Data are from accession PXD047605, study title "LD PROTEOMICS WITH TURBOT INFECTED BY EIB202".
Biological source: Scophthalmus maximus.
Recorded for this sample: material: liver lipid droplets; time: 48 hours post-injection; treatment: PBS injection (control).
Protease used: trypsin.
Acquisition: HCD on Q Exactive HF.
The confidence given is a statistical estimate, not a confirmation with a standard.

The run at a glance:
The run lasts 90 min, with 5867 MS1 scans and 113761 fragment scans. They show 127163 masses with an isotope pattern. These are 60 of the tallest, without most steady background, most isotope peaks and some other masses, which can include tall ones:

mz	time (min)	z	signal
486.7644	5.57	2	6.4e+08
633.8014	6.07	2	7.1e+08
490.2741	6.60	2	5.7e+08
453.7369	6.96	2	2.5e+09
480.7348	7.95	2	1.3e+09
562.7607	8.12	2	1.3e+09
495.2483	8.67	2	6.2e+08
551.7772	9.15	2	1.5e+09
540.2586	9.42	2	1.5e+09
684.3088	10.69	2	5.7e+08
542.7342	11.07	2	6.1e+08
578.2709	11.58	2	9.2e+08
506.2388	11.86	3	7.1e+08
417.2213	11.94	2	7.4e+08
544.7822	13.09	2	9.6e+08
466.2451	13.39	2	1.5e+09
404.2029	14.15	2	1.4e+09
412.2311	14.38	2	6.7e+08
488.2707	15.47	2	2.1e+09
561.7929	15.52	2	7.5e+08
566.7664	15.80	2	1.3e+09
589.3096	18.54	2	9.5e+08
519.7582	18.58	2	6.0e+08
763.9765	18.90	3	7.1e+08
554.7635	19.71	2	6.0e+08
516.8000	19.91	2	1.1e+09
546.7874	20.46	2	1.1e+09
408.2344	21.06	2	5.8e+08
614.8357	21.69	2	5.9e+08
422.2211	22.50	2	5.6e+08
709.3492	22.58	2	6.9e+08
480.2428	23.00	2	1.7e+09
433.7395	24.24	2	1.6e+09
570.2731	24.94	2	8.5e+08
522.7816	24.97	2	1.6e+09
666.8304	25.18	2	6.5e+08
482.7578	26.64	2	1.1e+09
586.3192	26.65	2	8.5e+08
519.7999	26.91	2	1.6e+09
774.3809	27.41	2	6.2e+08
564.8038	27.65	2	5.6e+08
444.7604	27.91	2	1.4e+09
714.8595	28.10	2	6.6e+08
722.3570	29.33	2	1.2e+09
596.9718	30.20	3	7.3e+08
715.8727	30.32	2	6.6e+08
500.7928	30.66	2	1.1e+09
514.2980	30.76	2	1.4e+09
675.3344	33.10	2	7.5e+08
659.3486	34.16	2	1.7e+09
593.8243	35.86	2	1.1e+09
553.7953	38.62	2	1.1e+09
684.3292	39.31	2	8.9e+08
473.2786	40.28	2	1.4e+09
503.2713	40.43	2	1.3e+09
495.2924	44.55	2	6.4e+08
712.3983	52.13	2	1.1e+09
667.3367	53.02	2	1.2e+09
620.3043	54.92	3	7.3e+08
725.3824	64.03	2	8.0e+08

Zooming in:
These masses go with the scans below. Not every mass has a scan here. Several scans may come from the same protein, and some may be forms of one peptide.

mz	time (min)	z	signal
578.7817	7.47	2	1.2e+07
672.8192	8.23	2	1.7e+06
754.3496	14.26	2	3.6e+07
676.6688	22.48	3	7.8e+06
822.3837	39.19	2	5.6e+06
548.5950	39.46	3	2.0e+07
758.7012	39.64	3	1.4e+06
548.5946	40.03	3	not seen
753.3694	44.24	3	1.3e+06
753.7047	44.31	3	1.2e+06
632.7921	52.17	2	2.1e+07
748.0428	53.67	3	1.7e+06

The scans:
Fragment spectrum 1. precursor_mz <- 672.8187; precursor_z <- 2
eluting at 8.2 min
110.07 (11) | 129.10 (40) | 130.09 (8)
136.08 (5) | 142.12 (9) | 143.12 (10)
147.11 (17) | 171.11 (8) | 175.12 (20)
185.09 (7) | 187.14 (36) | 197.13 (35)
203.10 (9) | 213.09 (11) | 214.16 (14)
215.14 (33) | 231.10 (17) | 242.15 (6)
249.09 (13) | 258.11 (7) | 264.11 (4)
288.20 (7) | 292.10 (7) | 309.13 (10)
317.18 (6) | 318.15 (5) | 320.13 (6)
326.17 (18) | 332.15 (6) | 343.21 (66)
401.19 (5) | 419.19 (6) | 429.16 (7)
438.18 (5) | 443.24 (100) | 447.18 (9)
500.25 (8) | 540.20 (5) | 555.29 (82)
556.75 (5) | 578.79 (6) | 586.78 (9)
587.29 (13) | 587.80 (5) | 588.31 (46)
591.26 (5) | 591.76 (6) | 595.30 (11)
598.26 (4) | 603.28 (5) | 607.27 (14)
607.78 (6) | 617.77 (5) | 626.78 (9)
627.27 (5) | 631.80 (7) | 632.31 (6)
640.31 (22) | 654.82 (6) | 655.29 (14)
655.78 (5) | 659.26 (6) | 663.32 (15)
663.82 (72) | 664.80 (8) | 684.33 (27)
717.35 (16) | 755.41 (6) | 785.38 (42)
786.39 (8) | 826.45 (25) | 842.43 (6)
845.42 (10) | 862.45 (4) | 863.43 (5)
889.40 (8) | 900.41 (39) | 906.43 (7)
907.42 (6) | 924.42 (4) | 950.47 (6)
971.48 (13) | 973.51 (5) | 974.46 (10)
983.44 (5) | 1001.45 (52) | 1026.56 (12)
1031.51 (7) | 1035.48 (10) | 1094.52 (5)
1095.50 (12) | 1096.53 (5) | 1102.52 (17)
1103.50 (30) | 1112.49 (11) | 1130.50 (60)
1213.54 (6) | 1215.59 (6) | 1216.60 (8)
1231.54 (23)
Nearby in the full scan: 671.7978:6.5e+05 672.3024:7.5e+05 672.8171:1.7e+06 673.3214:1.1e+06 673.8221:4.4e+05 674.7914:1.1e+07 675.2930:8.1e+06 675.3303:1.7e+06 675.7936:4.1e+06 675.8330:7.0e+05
Match: ITETDTEPDPAR, 0.99
Peak labels: 175.12 [y1+], 185.09 [int PD-CO], 187.14 [a2+], 197.13 [b2-H2O+], 203.10 [int TE-CO], 213.09 [int PD], 215.14 [b2+], 231.10 [int TE], 326.17 [b3-H2O+], 343.21 [y3+], 555.29 [y5+], 556.75 [y10-H2O++], 607.27 [y11-H2O++], 663.82 [p-H2O++], 684.33 [y6+], 785.38 [y7+], 900.41 [y8+], 983.44 [y9-H2O+], 1001.45 [y9+], 1112.49 [y10-H2O+], 1130.50 [y10+], 1213.54 [y11-H2O+], 1231.54 [y11+]

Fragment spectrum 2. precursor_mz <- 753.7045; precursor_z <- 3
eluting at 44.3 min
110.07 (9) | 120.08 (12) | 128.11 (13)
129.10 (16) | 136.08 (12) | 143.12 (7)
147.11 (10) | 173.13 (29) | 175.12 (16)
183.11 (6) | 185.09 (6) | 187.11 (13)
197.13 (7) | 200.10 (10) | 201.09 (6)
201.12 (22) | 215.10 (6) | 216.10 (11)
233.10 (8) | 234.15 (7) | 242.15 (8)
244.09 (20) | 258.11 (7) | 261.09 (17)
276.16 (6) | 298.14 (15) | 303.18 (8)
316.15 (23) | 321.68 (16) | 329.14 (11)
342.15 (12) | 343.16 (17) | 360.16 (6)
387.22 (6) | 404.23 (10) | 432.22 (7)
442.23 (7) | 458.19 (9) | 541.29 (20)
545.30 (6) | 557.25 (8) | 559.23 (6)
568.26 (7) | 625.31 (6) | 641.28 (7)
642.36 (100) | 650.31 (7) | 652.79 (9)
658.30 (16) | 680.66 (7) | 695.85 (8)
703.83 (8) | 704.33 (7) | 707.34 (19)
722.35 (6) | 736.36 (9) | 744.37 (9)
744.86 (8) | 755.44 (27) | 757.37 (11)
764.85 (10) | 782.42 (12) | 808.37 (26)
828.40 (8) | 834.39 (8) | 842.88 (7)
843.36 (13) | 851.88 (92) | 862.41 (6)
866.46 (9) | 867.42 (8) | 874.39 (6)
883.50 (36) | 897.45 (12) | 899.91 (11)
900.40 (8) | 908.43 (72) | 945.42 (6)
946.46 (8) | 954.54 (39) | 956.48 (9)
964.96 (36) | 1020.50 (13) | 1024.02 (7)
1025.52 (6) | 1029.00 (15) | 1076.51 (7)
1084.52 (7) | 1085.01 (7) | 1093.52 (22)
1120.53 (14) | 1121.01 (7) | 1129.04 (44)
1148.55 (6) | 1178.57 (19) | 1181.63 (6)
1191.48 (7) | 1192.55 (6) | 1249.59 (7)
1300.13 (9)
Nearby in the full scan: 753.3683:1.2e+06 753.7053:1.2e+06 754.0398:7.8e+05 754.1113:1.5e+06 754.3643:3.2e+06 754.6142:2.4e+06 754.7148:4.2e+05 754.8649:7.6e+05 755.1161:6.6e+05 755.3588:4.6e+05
Match: EMVANQEQM[Oxidation]NLAQLPLEQR as its M+1 isotope, 0.98
Peak labels: 175.12 [y1+], 233.10 [a2+], 261.09 [b2+], 303.18 [y2+], 321.68 [y5++], 342.15 [b3-H2O+], 360.16 [b3+], 432.22 [y3+], 545.30 [y4+], 642.36 [y5+], 755.44 [y6+], 866.46 [y7-NH3+], 883.50 [y7+], 954.54 [y8+], 1191.48 [b10+]

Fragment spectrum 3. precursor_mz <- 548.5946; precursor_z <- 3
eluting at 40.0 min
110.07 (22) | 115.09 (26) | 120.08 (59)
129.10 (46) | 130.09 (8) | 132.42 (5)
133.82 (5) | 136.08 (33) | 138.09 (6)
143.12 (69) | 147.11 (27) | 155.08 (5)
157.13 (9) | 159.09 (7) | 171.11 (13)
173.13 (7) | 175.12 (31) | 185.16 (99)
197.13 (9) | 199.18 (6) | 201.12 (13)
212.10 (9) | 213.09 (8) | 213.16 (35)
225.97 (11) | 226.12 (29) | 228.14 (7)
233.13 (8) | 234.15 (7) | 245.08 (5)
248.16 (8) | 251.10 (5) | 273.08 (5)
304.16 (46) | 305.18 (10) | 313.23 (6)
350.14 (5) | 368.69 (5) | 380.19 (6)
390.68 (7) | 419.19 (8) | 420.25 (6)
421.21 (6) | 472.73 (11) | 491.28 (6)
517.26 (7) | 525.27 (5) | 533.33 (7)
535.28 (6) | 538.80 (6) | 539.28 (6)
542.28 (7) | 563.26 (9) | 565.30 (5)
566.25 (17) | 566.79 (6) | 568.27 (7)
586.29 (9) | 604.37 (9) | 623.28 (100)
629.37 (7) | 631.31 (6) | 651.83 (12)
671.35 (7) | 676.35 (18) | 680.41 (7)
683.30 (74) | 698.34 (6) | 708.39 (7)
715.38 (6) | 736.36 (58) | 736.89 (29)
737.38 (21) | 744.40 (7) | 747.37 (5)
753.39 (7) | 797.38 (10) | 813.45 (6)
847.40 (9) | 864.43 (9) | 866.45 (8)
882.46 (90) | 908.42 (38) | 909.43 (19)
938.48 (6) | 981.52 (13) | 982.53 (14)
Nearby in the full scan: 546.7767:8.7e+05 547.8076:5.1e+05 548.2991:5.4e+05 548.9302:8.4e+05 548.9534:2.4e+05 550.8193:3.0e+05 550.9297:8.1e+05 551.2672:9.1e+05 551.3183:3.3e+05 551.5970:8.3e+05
Match: KYEFDPQLGFDER, 0.99
Peak labels: 120.08 [imm. F], 136.08 [imm. Y], 175.12 [y1+], 304.16 [y2+], 368.69 [y6++], 390.68 [b6++], 419.19 [y3+], 421.21 [b3+], 472.73 [y8-NH3++], 566.25 [y4+], 568.27 [b4+], 623.28 [y5+], 683.30 [b5+], 736.36 [y6+], 847.40 [y7-NH3+], 864.43 [y7+], 908.42 [b7+]

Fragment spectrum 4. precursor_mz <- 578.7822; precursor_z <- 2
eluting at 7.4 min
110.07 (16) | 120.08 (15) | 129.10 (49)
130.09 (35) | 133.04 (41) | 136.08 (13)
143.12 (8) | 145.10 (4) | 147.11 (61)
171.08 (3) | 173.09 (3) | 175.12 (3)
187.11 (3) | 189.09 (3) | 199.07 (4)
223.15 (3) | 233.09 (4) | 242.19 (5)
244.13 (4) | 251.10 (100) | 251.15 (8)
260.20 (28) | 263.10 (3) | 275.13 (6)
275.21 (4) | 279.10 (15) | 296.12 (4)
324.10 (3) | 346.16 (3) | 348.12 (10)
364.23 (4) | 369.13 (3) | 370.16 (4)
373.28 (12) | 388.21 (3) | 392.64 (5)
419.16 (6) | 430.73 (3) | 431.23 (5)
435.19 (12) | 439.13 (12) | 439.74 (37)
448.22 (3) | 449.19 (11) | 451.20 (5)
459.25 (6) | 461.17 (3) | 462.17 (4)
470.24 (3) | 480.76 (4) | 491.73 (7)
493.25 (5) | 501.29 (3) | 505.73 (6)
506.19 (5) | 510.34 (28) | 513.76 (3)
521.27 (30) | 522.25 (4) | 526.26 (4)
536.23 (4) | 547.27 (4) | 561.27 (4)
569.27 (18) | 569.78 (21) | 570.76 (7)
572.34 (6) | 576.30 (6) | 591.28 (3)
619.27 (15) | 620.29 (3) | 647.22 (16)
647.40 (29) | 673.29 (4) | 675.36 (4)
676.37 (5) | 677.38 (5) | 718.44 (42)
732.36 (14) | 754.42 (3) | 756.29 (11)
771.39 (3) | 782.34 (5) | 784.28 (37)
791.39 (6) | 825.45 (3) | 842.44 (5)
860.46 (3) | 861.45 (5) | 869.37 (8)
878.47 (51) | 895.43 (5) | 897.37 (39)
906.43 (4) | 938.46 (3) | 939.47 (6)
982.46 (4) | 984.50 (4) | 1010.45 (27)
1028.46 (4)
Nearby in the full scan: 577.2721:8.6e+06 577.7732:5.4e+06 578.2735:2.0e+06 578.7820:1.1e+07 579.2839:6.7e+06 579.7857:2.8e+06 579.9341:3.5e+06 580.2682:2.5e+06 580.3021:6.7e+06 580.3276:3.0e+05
Match: DYC[Carbamidomethyl]AHHLLK, 0.99
Peak labels: 110.07 [imm. H], 129.10 [y1-H2O+], 130.09 [y1-NH3+], 133.04 [imm. C(cam)], 136.08 [imm. Y], 147.11 [y1+], 223.15 [int HL-CO], 242.19 [y2-H2O+], 251.10 [a2+], 251.15 [int HL], 260.20 [y2+], 275.13 [int HH], 279.10 [b2+], 324.10 [int YC[Carbamidomethyl]], 346.16 [int AHH], 364.23 [int HLL], 369.13 [int C[Carbamidomethyl]AH], 373.28 [y3+], 388.21 [int HHL], 392.64 [b6++], 431.23 [y7-NH3++], 439.13 [b3+], 439.74 [y7++], 449.19 [b7++], 459.25 [int AHHL], 501.29 [int HHLL], 505.73 [b8++], 506.19 [int C[Carbamidomethyl]AHH], 510.34 [y4+], 521.27 [y8++], 569.78 [p-H2O++], 647.22 [b5+], 647.40 [y5+], 718.44 [y6+], 756.29 [a6+], 784.28 [b6+], 861.45 [y7-NH3+], 869.37 [a7+], 878.47 [y7+], 897.37 [b7+], 982.46 [a8+], 1010.45 [b8+]

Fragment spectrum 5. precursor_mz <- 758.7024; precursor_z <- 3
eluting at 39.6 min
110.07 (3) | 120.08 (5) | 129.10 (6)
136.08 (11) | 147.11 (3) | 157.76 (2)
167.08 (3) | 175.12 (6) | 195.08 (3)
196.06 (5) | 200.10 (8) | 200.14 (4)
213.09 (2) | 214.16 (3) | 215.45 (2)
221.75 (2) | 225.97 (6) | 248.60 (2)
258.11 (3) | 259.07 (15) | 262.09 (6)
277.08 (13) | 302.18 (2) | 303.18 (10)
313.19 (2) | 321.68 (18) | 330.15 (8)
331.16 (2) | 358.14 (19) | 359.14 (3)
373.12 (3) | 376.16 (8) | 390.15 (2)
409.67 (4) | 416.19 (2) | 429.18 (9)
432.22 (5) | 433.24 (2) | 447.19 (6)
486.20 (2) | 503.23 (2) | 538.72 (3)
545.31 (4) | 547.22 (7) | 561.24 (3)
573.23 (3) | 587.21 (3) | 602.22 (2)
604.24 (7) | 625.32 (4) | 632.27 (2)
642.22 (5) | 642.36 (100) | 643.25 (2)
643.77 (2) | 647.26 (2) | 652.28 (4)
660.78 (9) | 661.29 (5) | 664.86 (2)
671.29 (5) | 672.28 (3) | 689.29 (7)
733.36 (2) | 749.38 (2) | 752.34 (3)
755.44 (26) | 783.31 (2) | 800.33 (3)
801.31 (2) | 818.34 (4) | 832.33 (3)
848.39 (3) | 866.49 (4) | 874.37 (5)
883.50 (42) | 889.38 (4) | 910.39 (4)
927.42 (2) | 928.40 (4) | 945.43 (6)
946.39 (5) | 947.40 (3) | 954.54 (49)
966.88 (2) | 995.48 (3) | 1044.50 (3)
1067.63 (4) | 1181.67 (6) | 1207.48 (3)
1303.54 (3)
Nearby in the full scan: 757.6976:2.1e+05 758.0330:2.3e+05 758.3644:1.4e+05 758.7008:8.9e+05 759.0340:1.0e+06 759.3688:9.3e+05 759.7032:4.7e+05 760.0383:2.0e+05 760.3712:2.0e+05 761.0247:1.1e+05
Match: EM[Oxidation]VANQEQM[Oxidation]NLAQLPLEQR, 0.99
Peak labels: 175.12 [y1+], 200.10 [int AQ], 213.09 [b2-CH4SO+], 258.11 [int QE], 259.07 [b2-H2O+], 262.09 [int M[Oxidation]N], 277.08 [b2+], 303.18 [y2+], 313.19 [int LAQ], 321.68 [y5++], 358.14 [b3-H2O+], 376.16 [b3+], 390.15 [int QM[Oxidation]N], 429.18 [b4-H2O+], 432.22 [y3+], 433.24 [y7-H2O++], 447.19 [b4+], 503.23 [int QM[Oxidation]NL], 545.31 [y4+], 561.24 [b5+], 642.36 [y5+], 664.86 [y11++], 671.29 [b6-H2O+], 672.28 [b6-NH3+], 689.29 [b6+], 755.44 [y6+], 800.33 [b7-H2O+], 801.31 [b7-NH3+], 818.34 [b7+], 866.49 [y7-NH3+], 883.50 [y7+], 928.40 [b8-H2O+], 946.39 [b8+], 954.54 [y8+], 1067.63 [y9+], 1181.67 [y10+], 1207.48 [b10+], 1303.54 [b11-NH3+]

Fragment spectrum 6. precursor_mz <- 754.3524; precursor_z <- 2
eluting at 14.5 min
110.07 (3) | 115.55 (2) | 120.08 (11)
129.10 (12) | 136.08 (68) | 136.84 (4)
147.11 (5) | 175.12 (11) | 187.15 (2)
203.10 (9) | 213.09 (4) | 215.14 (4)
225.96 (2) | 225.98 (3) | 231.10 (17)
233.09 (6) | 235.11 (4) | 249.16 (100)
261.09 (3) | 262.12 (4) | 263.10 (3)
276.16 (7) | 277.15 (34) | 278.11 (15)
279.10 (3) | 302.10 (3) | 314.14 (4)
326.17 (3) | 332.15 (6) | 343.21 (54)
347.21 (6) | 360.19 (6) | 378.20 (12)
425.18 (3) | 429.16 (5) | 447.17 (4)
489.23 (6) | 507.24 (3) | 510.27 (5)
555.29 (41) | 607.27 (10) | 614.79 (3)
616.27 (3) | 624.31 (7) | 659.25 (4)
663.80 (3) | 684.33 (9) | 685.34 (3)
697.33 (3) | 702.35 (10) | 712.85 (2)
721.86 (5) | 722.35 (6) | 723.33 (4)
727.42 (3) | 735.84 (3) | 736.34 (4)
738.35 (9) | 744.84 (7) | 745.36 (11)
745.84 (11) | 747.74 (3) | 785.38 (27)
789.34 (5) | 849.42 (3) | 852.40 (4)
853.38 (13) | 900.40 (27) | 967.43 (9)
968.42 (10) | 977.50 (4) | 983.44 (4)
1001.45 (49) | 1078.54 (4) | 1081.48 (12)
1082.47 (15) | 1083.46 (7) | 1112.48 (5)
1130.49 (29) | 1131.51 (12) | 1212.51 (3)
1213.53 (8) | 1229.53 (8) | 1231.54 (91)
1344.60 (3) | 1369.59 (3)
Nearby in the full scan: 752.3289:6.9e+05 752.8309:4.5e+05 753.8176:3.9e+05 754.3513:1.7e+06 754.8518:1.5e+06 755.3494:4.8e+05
Against scan 1, this peptide measures about 163.07 Da heavier. Shared peaks include scan 1's y3+, y5+, y6+, y7+, y8+, y9+, y10+ and y11+. Shifted by that mass: that scan's b2+ to 378.20 (b3+ here).
Match: YITETDTEPDPAR, 0.99
Peak labels: 136.08 [imm. Y], 175.12 [y1+], 203.10 [int TE-CO], 213.09 [int PD], 215.14 [int IT], 231.10 [int TE], 249.16 [a2+], 277.15 [b2+], 314.14 [int TET-H2O], 332.15 [int TET], 343.21 [y3+], 360.19 [b3-H2O+], 378.20 [b3+], 447.17 [int TETD], 489.23 [b4-H2O+], 507.24 [b4+], 555.29 [y5+], 607.27 [y11-H2O++], 616.27 [y11++], 663.80 [y12-H2O++], 684.33 [y6+], 723.33 [b6+], 745.84 [p-NH3++], 785.38 [y7+], 900.40 [y8+], 983.44 [y9-H2O+], 1001.45 [y9+], 1112.48 [y10-H2O+], 1130.49 [y10+], 1213.53 [y11-H2O+], 1231.54 [y11+]

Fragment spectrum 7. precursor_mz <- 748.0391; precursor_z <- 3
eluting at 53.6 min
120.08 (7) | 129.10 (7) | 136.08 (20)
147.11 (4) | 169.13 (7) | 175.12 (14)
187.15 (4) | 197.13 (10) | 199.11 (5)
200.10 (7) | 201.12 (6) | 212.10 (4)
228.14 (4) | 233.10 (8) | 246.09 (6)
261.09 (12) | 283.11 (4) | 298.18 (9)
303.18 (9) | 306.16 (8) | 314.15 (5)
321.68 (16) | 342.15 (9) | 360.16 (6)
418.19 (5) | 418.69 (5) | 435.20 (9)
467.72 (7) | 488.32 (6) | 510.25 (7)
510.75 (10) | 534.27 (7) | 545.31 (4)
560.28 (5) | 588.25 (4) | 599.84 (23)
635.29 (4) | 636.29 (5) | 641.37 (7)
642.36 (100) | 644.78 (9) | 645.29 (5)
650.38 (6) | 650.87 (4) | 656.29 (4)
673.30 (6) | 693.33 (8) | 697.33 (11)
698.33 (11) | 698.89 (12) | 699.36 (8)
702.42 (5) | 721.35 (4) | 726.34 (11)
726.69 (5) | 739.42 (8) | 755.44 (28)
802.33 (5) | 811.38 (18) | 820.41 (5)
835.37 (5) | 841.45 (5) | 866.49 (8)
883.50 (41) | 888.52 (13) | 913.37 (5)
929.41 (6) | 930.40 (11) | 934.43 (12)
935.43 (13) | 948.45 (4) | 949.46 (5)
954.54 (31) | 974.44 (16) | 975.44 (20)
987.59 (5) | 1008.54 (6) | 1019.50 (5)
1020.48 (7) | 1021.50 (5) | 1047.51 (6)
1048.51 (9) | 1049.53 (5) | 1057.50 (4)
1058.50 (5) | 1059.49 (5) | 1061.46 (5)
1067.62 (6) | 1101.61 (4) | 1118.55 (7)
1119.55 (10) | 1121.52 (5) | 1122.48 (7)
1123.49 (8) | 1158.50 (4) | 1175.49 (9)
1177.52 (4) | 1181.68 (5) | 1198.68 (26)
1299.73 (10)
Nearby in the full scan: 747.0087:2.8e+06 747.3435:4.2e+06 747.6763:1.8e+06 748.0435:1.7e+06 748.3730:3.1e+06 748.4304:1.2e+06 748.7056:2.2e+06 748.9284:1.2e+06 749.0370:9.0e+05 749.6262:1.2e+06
Compared with scan 5, this peptide measures about 31.99 Da lighter. Recurring here: that scan's y2+, y4+, y5+, y5++, y6+, y7+, y8+ and y9+. Moved by the same mass: scan 5's b10+ to 1175.49.
Match: EMVANQEQMNLAQLPLEQR, 0.99
Peak labels: 175.12 [y1+], 233.10 [a2+], 261.09 [b2+], 303.18 [y2+], 321.68 [y5++], 342.15 [b3-H2O+], 360.16 [b3+], 545.31 [y4+], 642.36 [y5+], 673.30 [b6+], 755.44 [y6+], 883.50 [y7+], 913.37 [b8-NH3+], 930.40 [b8+], 954.54 [y8+], 1048.51 [y18-NH3++], 1067.62 [y9+], 1175.49 [b10+]
Another precursor seems to contribute: VPDDHAIADLAM[Oxidation]YNYVEMR, charge 3, m/z 747.00; its peaks: 197.13 [b2+], 306.16 [y2+], 435.20 [y3+], 534.27 [y4+], 697.33 [y5+], 811.38 [y6+], 934.43 [b9+], 974.44 [y7+], 1047.51 [b10+], 1118.55 [b11+]

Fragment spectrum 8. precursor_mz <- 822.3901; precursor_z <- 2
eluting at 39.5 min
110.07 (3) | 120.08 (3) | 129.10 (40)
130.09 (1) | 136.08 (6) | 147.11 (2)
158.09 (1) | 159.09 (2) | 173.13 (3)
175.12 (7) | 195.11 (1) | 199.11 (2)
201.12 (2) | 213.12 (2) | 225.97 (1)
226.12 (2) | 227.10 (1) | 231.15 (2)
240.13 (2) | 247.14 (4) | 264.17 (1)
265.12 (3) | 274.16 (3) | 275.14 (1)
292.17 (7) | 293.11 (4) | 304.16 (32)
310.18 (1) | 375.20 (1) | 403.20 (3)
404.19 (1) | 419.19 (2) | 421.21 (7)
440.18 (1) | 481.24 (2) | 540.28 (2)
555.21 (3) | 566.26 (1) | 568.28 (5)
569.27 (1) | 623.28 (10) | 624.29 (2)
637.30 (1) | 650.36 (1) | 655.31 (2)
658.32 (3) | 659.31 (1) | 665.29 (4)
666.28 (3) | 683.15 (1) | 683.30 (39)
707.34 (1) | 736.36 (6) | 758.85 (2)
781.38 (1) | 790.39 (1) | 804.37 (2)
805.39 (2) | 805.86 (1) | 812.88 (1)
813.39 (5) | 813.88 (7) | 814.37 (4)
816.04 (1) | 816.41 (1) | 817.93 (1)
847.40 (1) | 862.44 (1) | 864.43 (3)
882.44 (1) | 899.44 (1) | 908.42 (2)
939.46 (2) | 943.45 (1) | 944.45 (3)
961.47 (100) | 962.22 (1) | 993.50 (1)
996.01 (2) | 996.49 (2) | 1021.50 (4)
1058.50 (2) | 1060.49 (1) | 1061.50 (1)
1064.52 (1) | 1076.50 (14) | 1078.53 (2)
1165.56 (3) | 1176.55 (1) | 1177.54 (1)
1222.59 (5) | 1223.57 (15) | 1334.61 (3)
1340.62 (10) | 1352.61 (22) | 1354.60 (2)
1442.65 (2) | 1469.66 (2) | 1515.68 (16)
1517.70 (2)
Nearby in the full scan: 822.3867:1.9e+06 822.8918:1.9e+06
The same neutral mass as scan 3, in a different charge state. Shared peaks include that scan's b7+, y1+, y2+, y3+, y4+, y5+, y6+ and y7+.
Match: KYEFDPQLGFDER, 0.99
Peak labels: 120.08 [imm. F], 136.08 [imm. Y], 158.09 [y1-NH3+], 175.12 [y1+], 226.12 [int PQ], 264.17 [a2+], 265.12 [int YE-CO], 274.16 [b2-H2O+], 275.14 [b2-NH3+], 292.17 [b2+], 293.11 [int YE], 304.16 [y2+], 403.20 [b3-H2O+], 419.19 [y3+], 421.21 [b3+], 440.18 [int YEF], 481.24 [y8++], 540.28 [a4+], 555.21 [int YEFD], 566.26 [y4+], 568.28 [b4+], 623.28 [y5+], 655.31 [a5+], 658.32 [int PQLGFD], 665.29 [b5-H2O+], 666.28 [b5-NH3+], 683.30 [b5+], 736.36 [y6+], 813.39 [p-H2O++], 813.88 [p-NH3++], 847.40 [y7-NH3+], 864.43 [y7+], 908.42 [b7+], 944.45 [y8-NH3+], 961.47 [y8+], 1021.50 [b8+], 1058.50 [y9-H2O+], 1061.50 [b9-NH3+], 1076.50 [y9+], 1078.53 [b9+], 1223.57 [y10+], 1334.61 [y11-H2O+], 1340.62 [b11+], 1352.61 [y11+], 1469.66 [b12+], 1515.68 [y12+]

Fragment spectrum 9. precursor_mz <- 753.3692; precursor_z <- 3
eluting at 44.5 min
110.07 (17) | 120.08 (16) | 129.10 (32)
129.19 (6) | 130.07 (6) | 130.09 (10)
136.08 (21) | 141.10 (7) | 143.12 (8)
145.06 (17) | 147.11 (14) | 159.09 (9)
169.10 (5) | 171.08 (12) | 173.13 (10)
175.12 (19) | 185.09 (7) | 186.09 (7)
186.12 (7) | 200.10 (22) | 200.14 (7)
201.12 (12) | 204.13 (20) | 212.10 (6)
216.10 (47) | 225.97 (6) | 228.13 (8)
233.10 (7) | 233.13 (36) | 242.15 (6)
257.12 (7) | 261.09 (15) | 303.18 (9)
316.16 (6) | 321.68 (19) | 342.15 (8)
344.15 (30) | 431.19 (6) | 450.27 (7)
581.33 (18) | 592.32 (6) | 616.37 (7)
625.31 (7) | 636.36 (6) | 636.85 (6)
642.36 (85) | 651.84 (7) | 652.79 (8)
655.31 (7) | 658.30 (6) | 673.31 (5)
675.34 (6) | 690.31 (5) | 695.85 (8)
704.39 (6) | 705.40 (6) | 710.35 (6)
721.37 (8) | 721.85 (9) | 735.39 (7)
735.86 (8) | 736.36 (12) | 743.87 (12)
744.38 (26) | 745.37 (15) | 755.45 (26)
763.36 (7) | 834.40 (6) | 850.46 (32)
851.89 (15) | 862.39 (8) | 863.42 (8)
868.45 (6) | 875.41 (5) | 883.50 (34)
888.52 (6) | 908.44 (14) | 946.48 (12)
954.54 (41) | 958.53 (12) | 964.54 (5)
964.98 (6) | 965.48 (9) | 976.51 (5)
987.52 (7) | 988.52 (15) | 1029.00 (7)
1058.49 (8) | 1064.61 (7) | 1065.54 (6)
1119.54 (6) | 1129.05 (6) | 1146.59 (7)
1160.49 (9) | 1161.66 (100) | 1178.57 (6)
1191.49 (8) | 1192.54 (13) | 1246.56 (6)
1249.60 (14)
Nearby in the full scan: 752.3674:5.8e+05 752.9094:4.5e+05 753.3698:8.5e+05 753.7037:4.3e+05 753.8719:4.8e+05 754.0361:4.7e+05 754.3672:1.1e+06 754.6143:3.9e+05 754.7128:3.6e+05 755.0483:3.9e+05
Against scan 5, this peptide measures about 16.00 Da lighter. Recurring here: scan 5's y1+, y2+, y5+, y5++, y6+, y7+ and y8+. Moved by the same mass: scan 5's b2+ to 261.09, b4+ to 431.19, b6+ to 673.31, b10+ to 1191.49.
Match: EMVANQEQM[Oxidation]NLAQLPLEQR, 0.99
Peak labels: 175.12 [y1+], 233.10 [a2+], 261.09 [b2+], 303.18 [y2+], 321.68 [y5++], 342.15 [b3-H2O+], 431.19 [b4+], 642.36 [y5+], 673.31 [b6+], 755.45 [y6+], 883.50 [y7+], 954.54 [y8+], 1191.49 [b10+]

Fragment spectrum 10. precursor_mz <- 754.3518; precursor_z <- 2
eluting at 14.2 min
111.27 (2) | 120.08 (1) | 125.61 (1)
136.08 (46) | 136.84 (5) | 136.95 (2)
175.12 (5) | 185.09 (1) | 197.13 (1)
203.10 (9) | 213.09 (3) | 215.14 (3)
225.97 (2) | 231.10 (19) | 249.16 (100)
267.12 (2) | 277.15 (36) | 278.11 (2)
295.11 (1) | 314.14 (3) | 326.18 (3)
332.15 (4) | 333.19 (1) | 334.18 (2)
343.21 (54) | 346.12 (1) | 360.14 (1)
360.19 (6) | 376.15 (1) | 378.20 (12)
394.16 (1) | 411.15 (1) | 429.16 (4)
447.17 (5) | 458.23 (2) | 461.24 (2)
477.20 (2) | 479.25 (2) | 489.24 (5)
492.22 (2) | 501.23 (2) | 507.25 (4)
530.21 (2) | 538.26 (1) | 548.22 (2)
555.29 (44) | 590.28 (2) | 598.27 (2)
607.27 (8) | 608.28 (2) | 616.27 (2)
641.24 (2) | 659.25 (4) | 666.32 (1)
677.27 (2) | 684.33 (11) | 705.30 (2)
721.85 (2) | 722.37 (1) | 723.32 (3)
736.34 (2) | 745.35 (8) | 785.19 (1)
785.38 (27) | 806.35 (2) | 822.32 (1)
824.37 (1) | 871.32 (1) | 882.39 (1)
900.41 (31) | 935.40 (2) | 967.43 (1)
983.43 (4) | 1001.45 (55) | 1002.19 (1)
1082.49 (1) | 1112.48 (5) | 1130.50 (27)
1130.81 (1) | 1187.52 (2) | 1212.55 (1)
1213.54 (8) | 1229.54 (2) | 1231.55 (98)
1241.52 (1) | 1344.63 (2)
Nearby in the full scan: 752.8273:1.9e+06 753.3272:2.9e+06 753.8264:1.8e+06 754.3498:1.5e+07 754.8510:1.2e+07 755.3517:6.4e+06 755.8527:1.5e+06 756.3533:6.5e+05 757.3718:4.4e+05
The same precursor as scan 6 and at about the same time. Recurring here: scan 6's y5+, y6+, y7+, y8+, y9+, y10+, y11+ and y11++.
Match: YITETDTEPDPAR, 0.99
Peak labels: 136.08 [imm. Y], 175.12 [y1+], 185.09 [int PD-CO], 197.13 [int IT-H2O], 203.10 [int TE-CO], 213.09 [int PD], 215.14 [int IT], 231.10 [int TE], 249.16 [a2+], 277.15 [b2+], 314.14 [int TET-H2O], 332.15 [int TET], 343.21 [y3+], 346.12 [int ETD], 360.19 [b3-H2O+], 378.20 [b3+], 447.17 [int TETD], 458.23 [y4+], 479.25 [a4+], 489.24 [b4-H2O+], 492.22 [y9-H2O++], 501.23 [y9++], 507.25 [b4+], 538.26 [y5-NH3+], 555.29 [y5+], 590.28 [b5-H2O+], 607.27 [y11-H2O++], 616.27 [y11++], 666.32 [y6-H2O+], 684.33 [y6+], 705.30 [b6-H2O+], 723.32 [b6+], 745.35 [p-H2O++], 785.38 [y7+], 806.35 [b7-H2O+], 824.37 [b7+], 882.39 [y8-H2O+], 900.41 [y8+], 935.40 [b8-H2O+], 1001.45 [y9+], 1112.48 [y10-H2O+], 1130.50 [y10+], 1213.54 [y11-H2O+], 1231.55 [y11+], 1344.63 [y12+]

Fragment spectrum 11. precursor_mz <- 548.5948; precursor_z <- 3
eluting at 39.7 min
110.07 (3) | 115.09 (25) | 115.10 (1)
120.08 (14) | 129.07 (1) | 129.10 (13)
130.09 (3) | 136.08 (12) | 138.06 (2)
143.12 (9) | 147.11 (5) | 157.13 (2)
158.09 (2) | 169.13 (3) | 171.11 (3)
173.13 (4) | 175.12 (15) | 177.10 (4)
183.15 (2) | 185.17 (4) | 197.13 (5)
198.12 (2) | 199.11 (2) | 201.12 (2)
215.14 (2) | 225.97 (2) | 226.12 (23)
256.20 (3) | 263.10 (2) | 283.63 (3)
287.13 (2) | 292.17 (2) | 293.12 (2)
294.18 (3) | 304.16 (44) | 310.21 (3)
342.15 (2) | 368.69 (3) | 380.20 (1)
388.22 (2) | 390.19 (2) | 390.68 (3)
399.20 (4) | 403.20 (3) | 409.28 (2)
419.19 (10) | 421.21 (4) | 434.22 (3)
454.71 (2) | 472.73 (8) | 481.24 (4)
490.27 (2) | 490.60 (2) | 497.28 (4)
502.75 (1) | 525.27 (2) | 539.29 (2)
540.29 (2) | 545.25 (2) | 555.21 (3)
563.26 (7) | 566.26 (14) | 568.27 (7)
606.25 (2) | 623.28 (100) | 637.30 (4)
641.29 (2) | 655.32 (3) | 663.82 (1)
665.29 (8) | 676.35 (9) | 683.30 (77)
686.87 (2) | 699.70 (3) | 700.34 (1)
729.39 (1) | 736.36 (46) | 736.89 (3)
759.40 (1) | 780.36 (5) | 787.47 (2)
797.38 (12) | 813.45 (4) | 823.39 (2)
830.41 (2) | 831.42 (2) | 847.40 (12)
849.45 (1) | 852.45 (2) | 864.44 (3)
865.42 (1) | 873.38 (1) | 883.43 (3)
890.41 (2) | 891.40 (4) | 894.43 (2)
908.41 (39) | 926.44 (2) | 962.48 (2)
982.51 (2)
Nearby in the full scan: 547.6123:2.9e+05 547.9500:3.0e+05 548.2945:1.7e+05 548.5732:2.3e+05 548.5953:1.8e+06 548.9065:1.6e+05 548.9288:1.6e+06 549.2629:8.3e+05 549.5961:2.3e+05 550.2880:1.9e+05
Same precursor as scan 3 and at about the same time. Recurring here: that scan's y1+, y2+, y3+, y4+, y5+, y6+, y6++ and y7+.
Match: KYEFDPQLGFDER, 0.99
Peak labels: 120.08 [imm. F], 136.08 [imm. Y], 143.12 [int LG-CO], 158.09 [y1-NH3+], 171.11 [int LG], 175.12 [y1+], 198.12 [int PQ-CO], 226.12 [int PQ], 263.10 [int FD], 283.63 [y4++], 287.13 [y2-NH3+], 292.17 [b2+], 293.12 [int YE], 304.16 [y2+], 342.15 [b5++], 368.69 [y6++], 390.68 [b6++], 403.20 [b3-H2O+], 419.19 [y3+], 421.21 [b3+], 454.71 [b7++], 472.73 [y8-NH3++], 481.24 [y8++], 502.75 [b8-NH3++], 540.29 [a4+], 555.21 [int YEFD], 566.26 [y4+], 568.27 [b4+], 606.25 [y5-NH3+], 623.28 [y5+], 665.29 [b5-H2O+], 683.30 [b5+], 736.36 [y6+], 780.36 [b6+], 847.40 [y7-NH3+], 864.44 [y7+], 890.41 [b7-H2O+], 891.40 [b7-NH3+], 908.41 [b7+]

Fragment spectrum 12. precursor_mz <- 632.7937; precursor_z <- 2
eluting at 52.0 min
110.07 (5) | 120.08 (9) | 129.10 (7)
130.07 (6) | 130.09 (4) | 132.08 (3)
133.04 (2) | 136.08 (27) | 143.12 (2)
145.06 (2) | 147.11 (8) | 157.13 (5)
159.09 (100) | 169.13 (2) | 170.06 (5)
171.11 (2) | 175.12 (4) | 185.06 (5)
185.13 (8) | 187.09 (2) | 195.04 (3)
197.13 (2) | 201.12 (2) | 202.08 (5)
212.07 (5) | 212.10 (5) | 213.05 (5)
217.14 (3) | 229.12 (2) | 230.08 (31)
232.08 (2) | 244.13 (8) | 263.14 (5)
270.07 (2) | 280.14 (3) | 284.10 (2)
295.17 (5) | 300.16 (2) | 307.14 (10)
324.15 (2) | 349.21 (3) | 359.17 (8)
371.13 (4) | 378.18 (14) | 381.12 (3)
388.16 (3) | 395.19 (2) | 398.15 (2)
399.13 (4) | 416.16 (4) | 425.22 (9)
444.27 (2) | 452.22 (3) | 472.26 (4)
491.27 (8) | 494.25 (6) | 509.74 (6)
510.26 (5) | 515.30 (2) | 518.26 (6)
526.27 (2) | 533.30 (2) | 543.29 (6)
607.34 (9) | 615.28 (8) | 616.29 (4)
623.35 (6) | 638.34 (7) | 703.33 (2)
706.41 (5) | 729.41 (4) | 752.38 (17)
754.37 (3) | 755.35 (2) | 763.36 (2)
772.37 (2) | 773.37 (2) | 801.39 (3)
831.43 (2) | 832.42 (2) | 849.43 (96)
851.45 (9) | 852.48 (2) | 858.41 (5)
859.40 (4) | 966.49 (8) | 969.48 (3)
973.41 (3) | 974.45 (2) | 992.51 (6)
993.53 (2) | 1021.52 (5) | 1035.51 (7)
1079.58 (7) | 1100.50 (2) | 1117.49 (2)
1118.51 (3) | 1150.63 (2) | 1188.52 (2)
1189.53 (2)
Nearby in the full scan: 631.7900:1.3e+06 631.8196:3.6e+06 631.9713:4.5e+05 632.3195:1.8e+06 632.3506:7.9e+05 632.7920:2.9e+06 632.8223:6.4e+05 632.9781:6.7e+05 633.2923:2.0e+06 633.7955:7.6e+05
Match: DNWPNFLAC[Carbamidomethyl]K, 0.99
Peak labels: 120.08 [imm. F], 129.10 [y1-H2O+], 130.09 [y1-NH3+], 133.04 [imm. C(cam)], 147.11 [y1+], 157.13 [int LA-CO], 159.09 [imm. W], 185.13 [int LA], 202.08 [a2+], 212.07 [b2-H2O+], 212.10 [int PN], 213.05 [b2-NH3+], 230.08 [b2+], 232.08 [int AC[Carbamidomethyl]], 307.14 [y2+], 359.17 [int PNF], 378.18 [y3+], 388.16 [a3+], 398.15 [b3-H2O+], 399.13 [b3-NH3+], 416.16 [b3+], 425.22 [y7++], 472.26 [int PNFL], 491.27 [y4+], 509.74 [y8-NH3++], 518.26 [y8++], 543.29 [int PNFLA], 638.34 [y5+], 752.38 [y6+], 849.43 [y7+], 1035.51 [y8+]

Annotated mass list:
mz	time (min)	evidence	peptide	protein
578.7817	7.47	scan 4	DYC[Carbamidomethyl]AHHLLK	vesicle-fusing ATPase (A0A6A4SY33)
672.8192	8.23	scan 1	ITETDTEPDPAR	vesicle-fusing ATPase (A0A6A4SY33)
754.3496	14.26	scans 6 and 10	YITETDTEPDPAR	vesicle-fusing ATPase (A0A6A4SY33)
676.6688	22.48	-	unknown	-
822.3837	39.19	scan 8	KYEFDPQLGFDER	vesicle-fusing ATPase (A0A6A4SY33)
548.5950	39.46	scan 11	KYEFDPQLGFDER	vesicle-fusing ATPase (A0A6A4SY33)
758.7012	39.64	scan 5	EM[Oxidation]VANQEQM[Oxidation]NLAQLPLEQR	vesicle-fusing ATPase (A0A6A4SY33)
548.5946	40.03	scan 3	KYEFDPQLGFDER	vesicle-fusing ATPase (A0A6A4SY33)
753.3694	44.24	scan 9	EMVANQEQM[Oxidation]NLAQLPLEQR	vesicle-fusing ATPase (A0A6A4SY33)
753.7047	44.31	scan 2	EMVANQEQM[Oxidation]NLAQLPLEQR as its M+1 isotope	vesicle-fusing ATPase (A0A6A4SY33)
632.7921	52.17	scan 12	DNWPNFLAC[Carbamidomethyl]K	vesicle-fusing ATPase (A0A6A4SY33)
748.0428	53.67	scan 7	EMVANQEQMNLAQLPLEQR	vesicle-fusing ATPase (A0A6A4SY33)

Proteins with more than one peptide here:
- Scans 1, 2, 3, 4, 5, 6, 7, 8, 9, 10, 11 and 12: 6 peptides of vesicle-fusing ATPase (F2P81_010549, A0A6A4SY33). These scans cover residues 956-981, 985-1012 and 1019-1028 of its 1069 residues.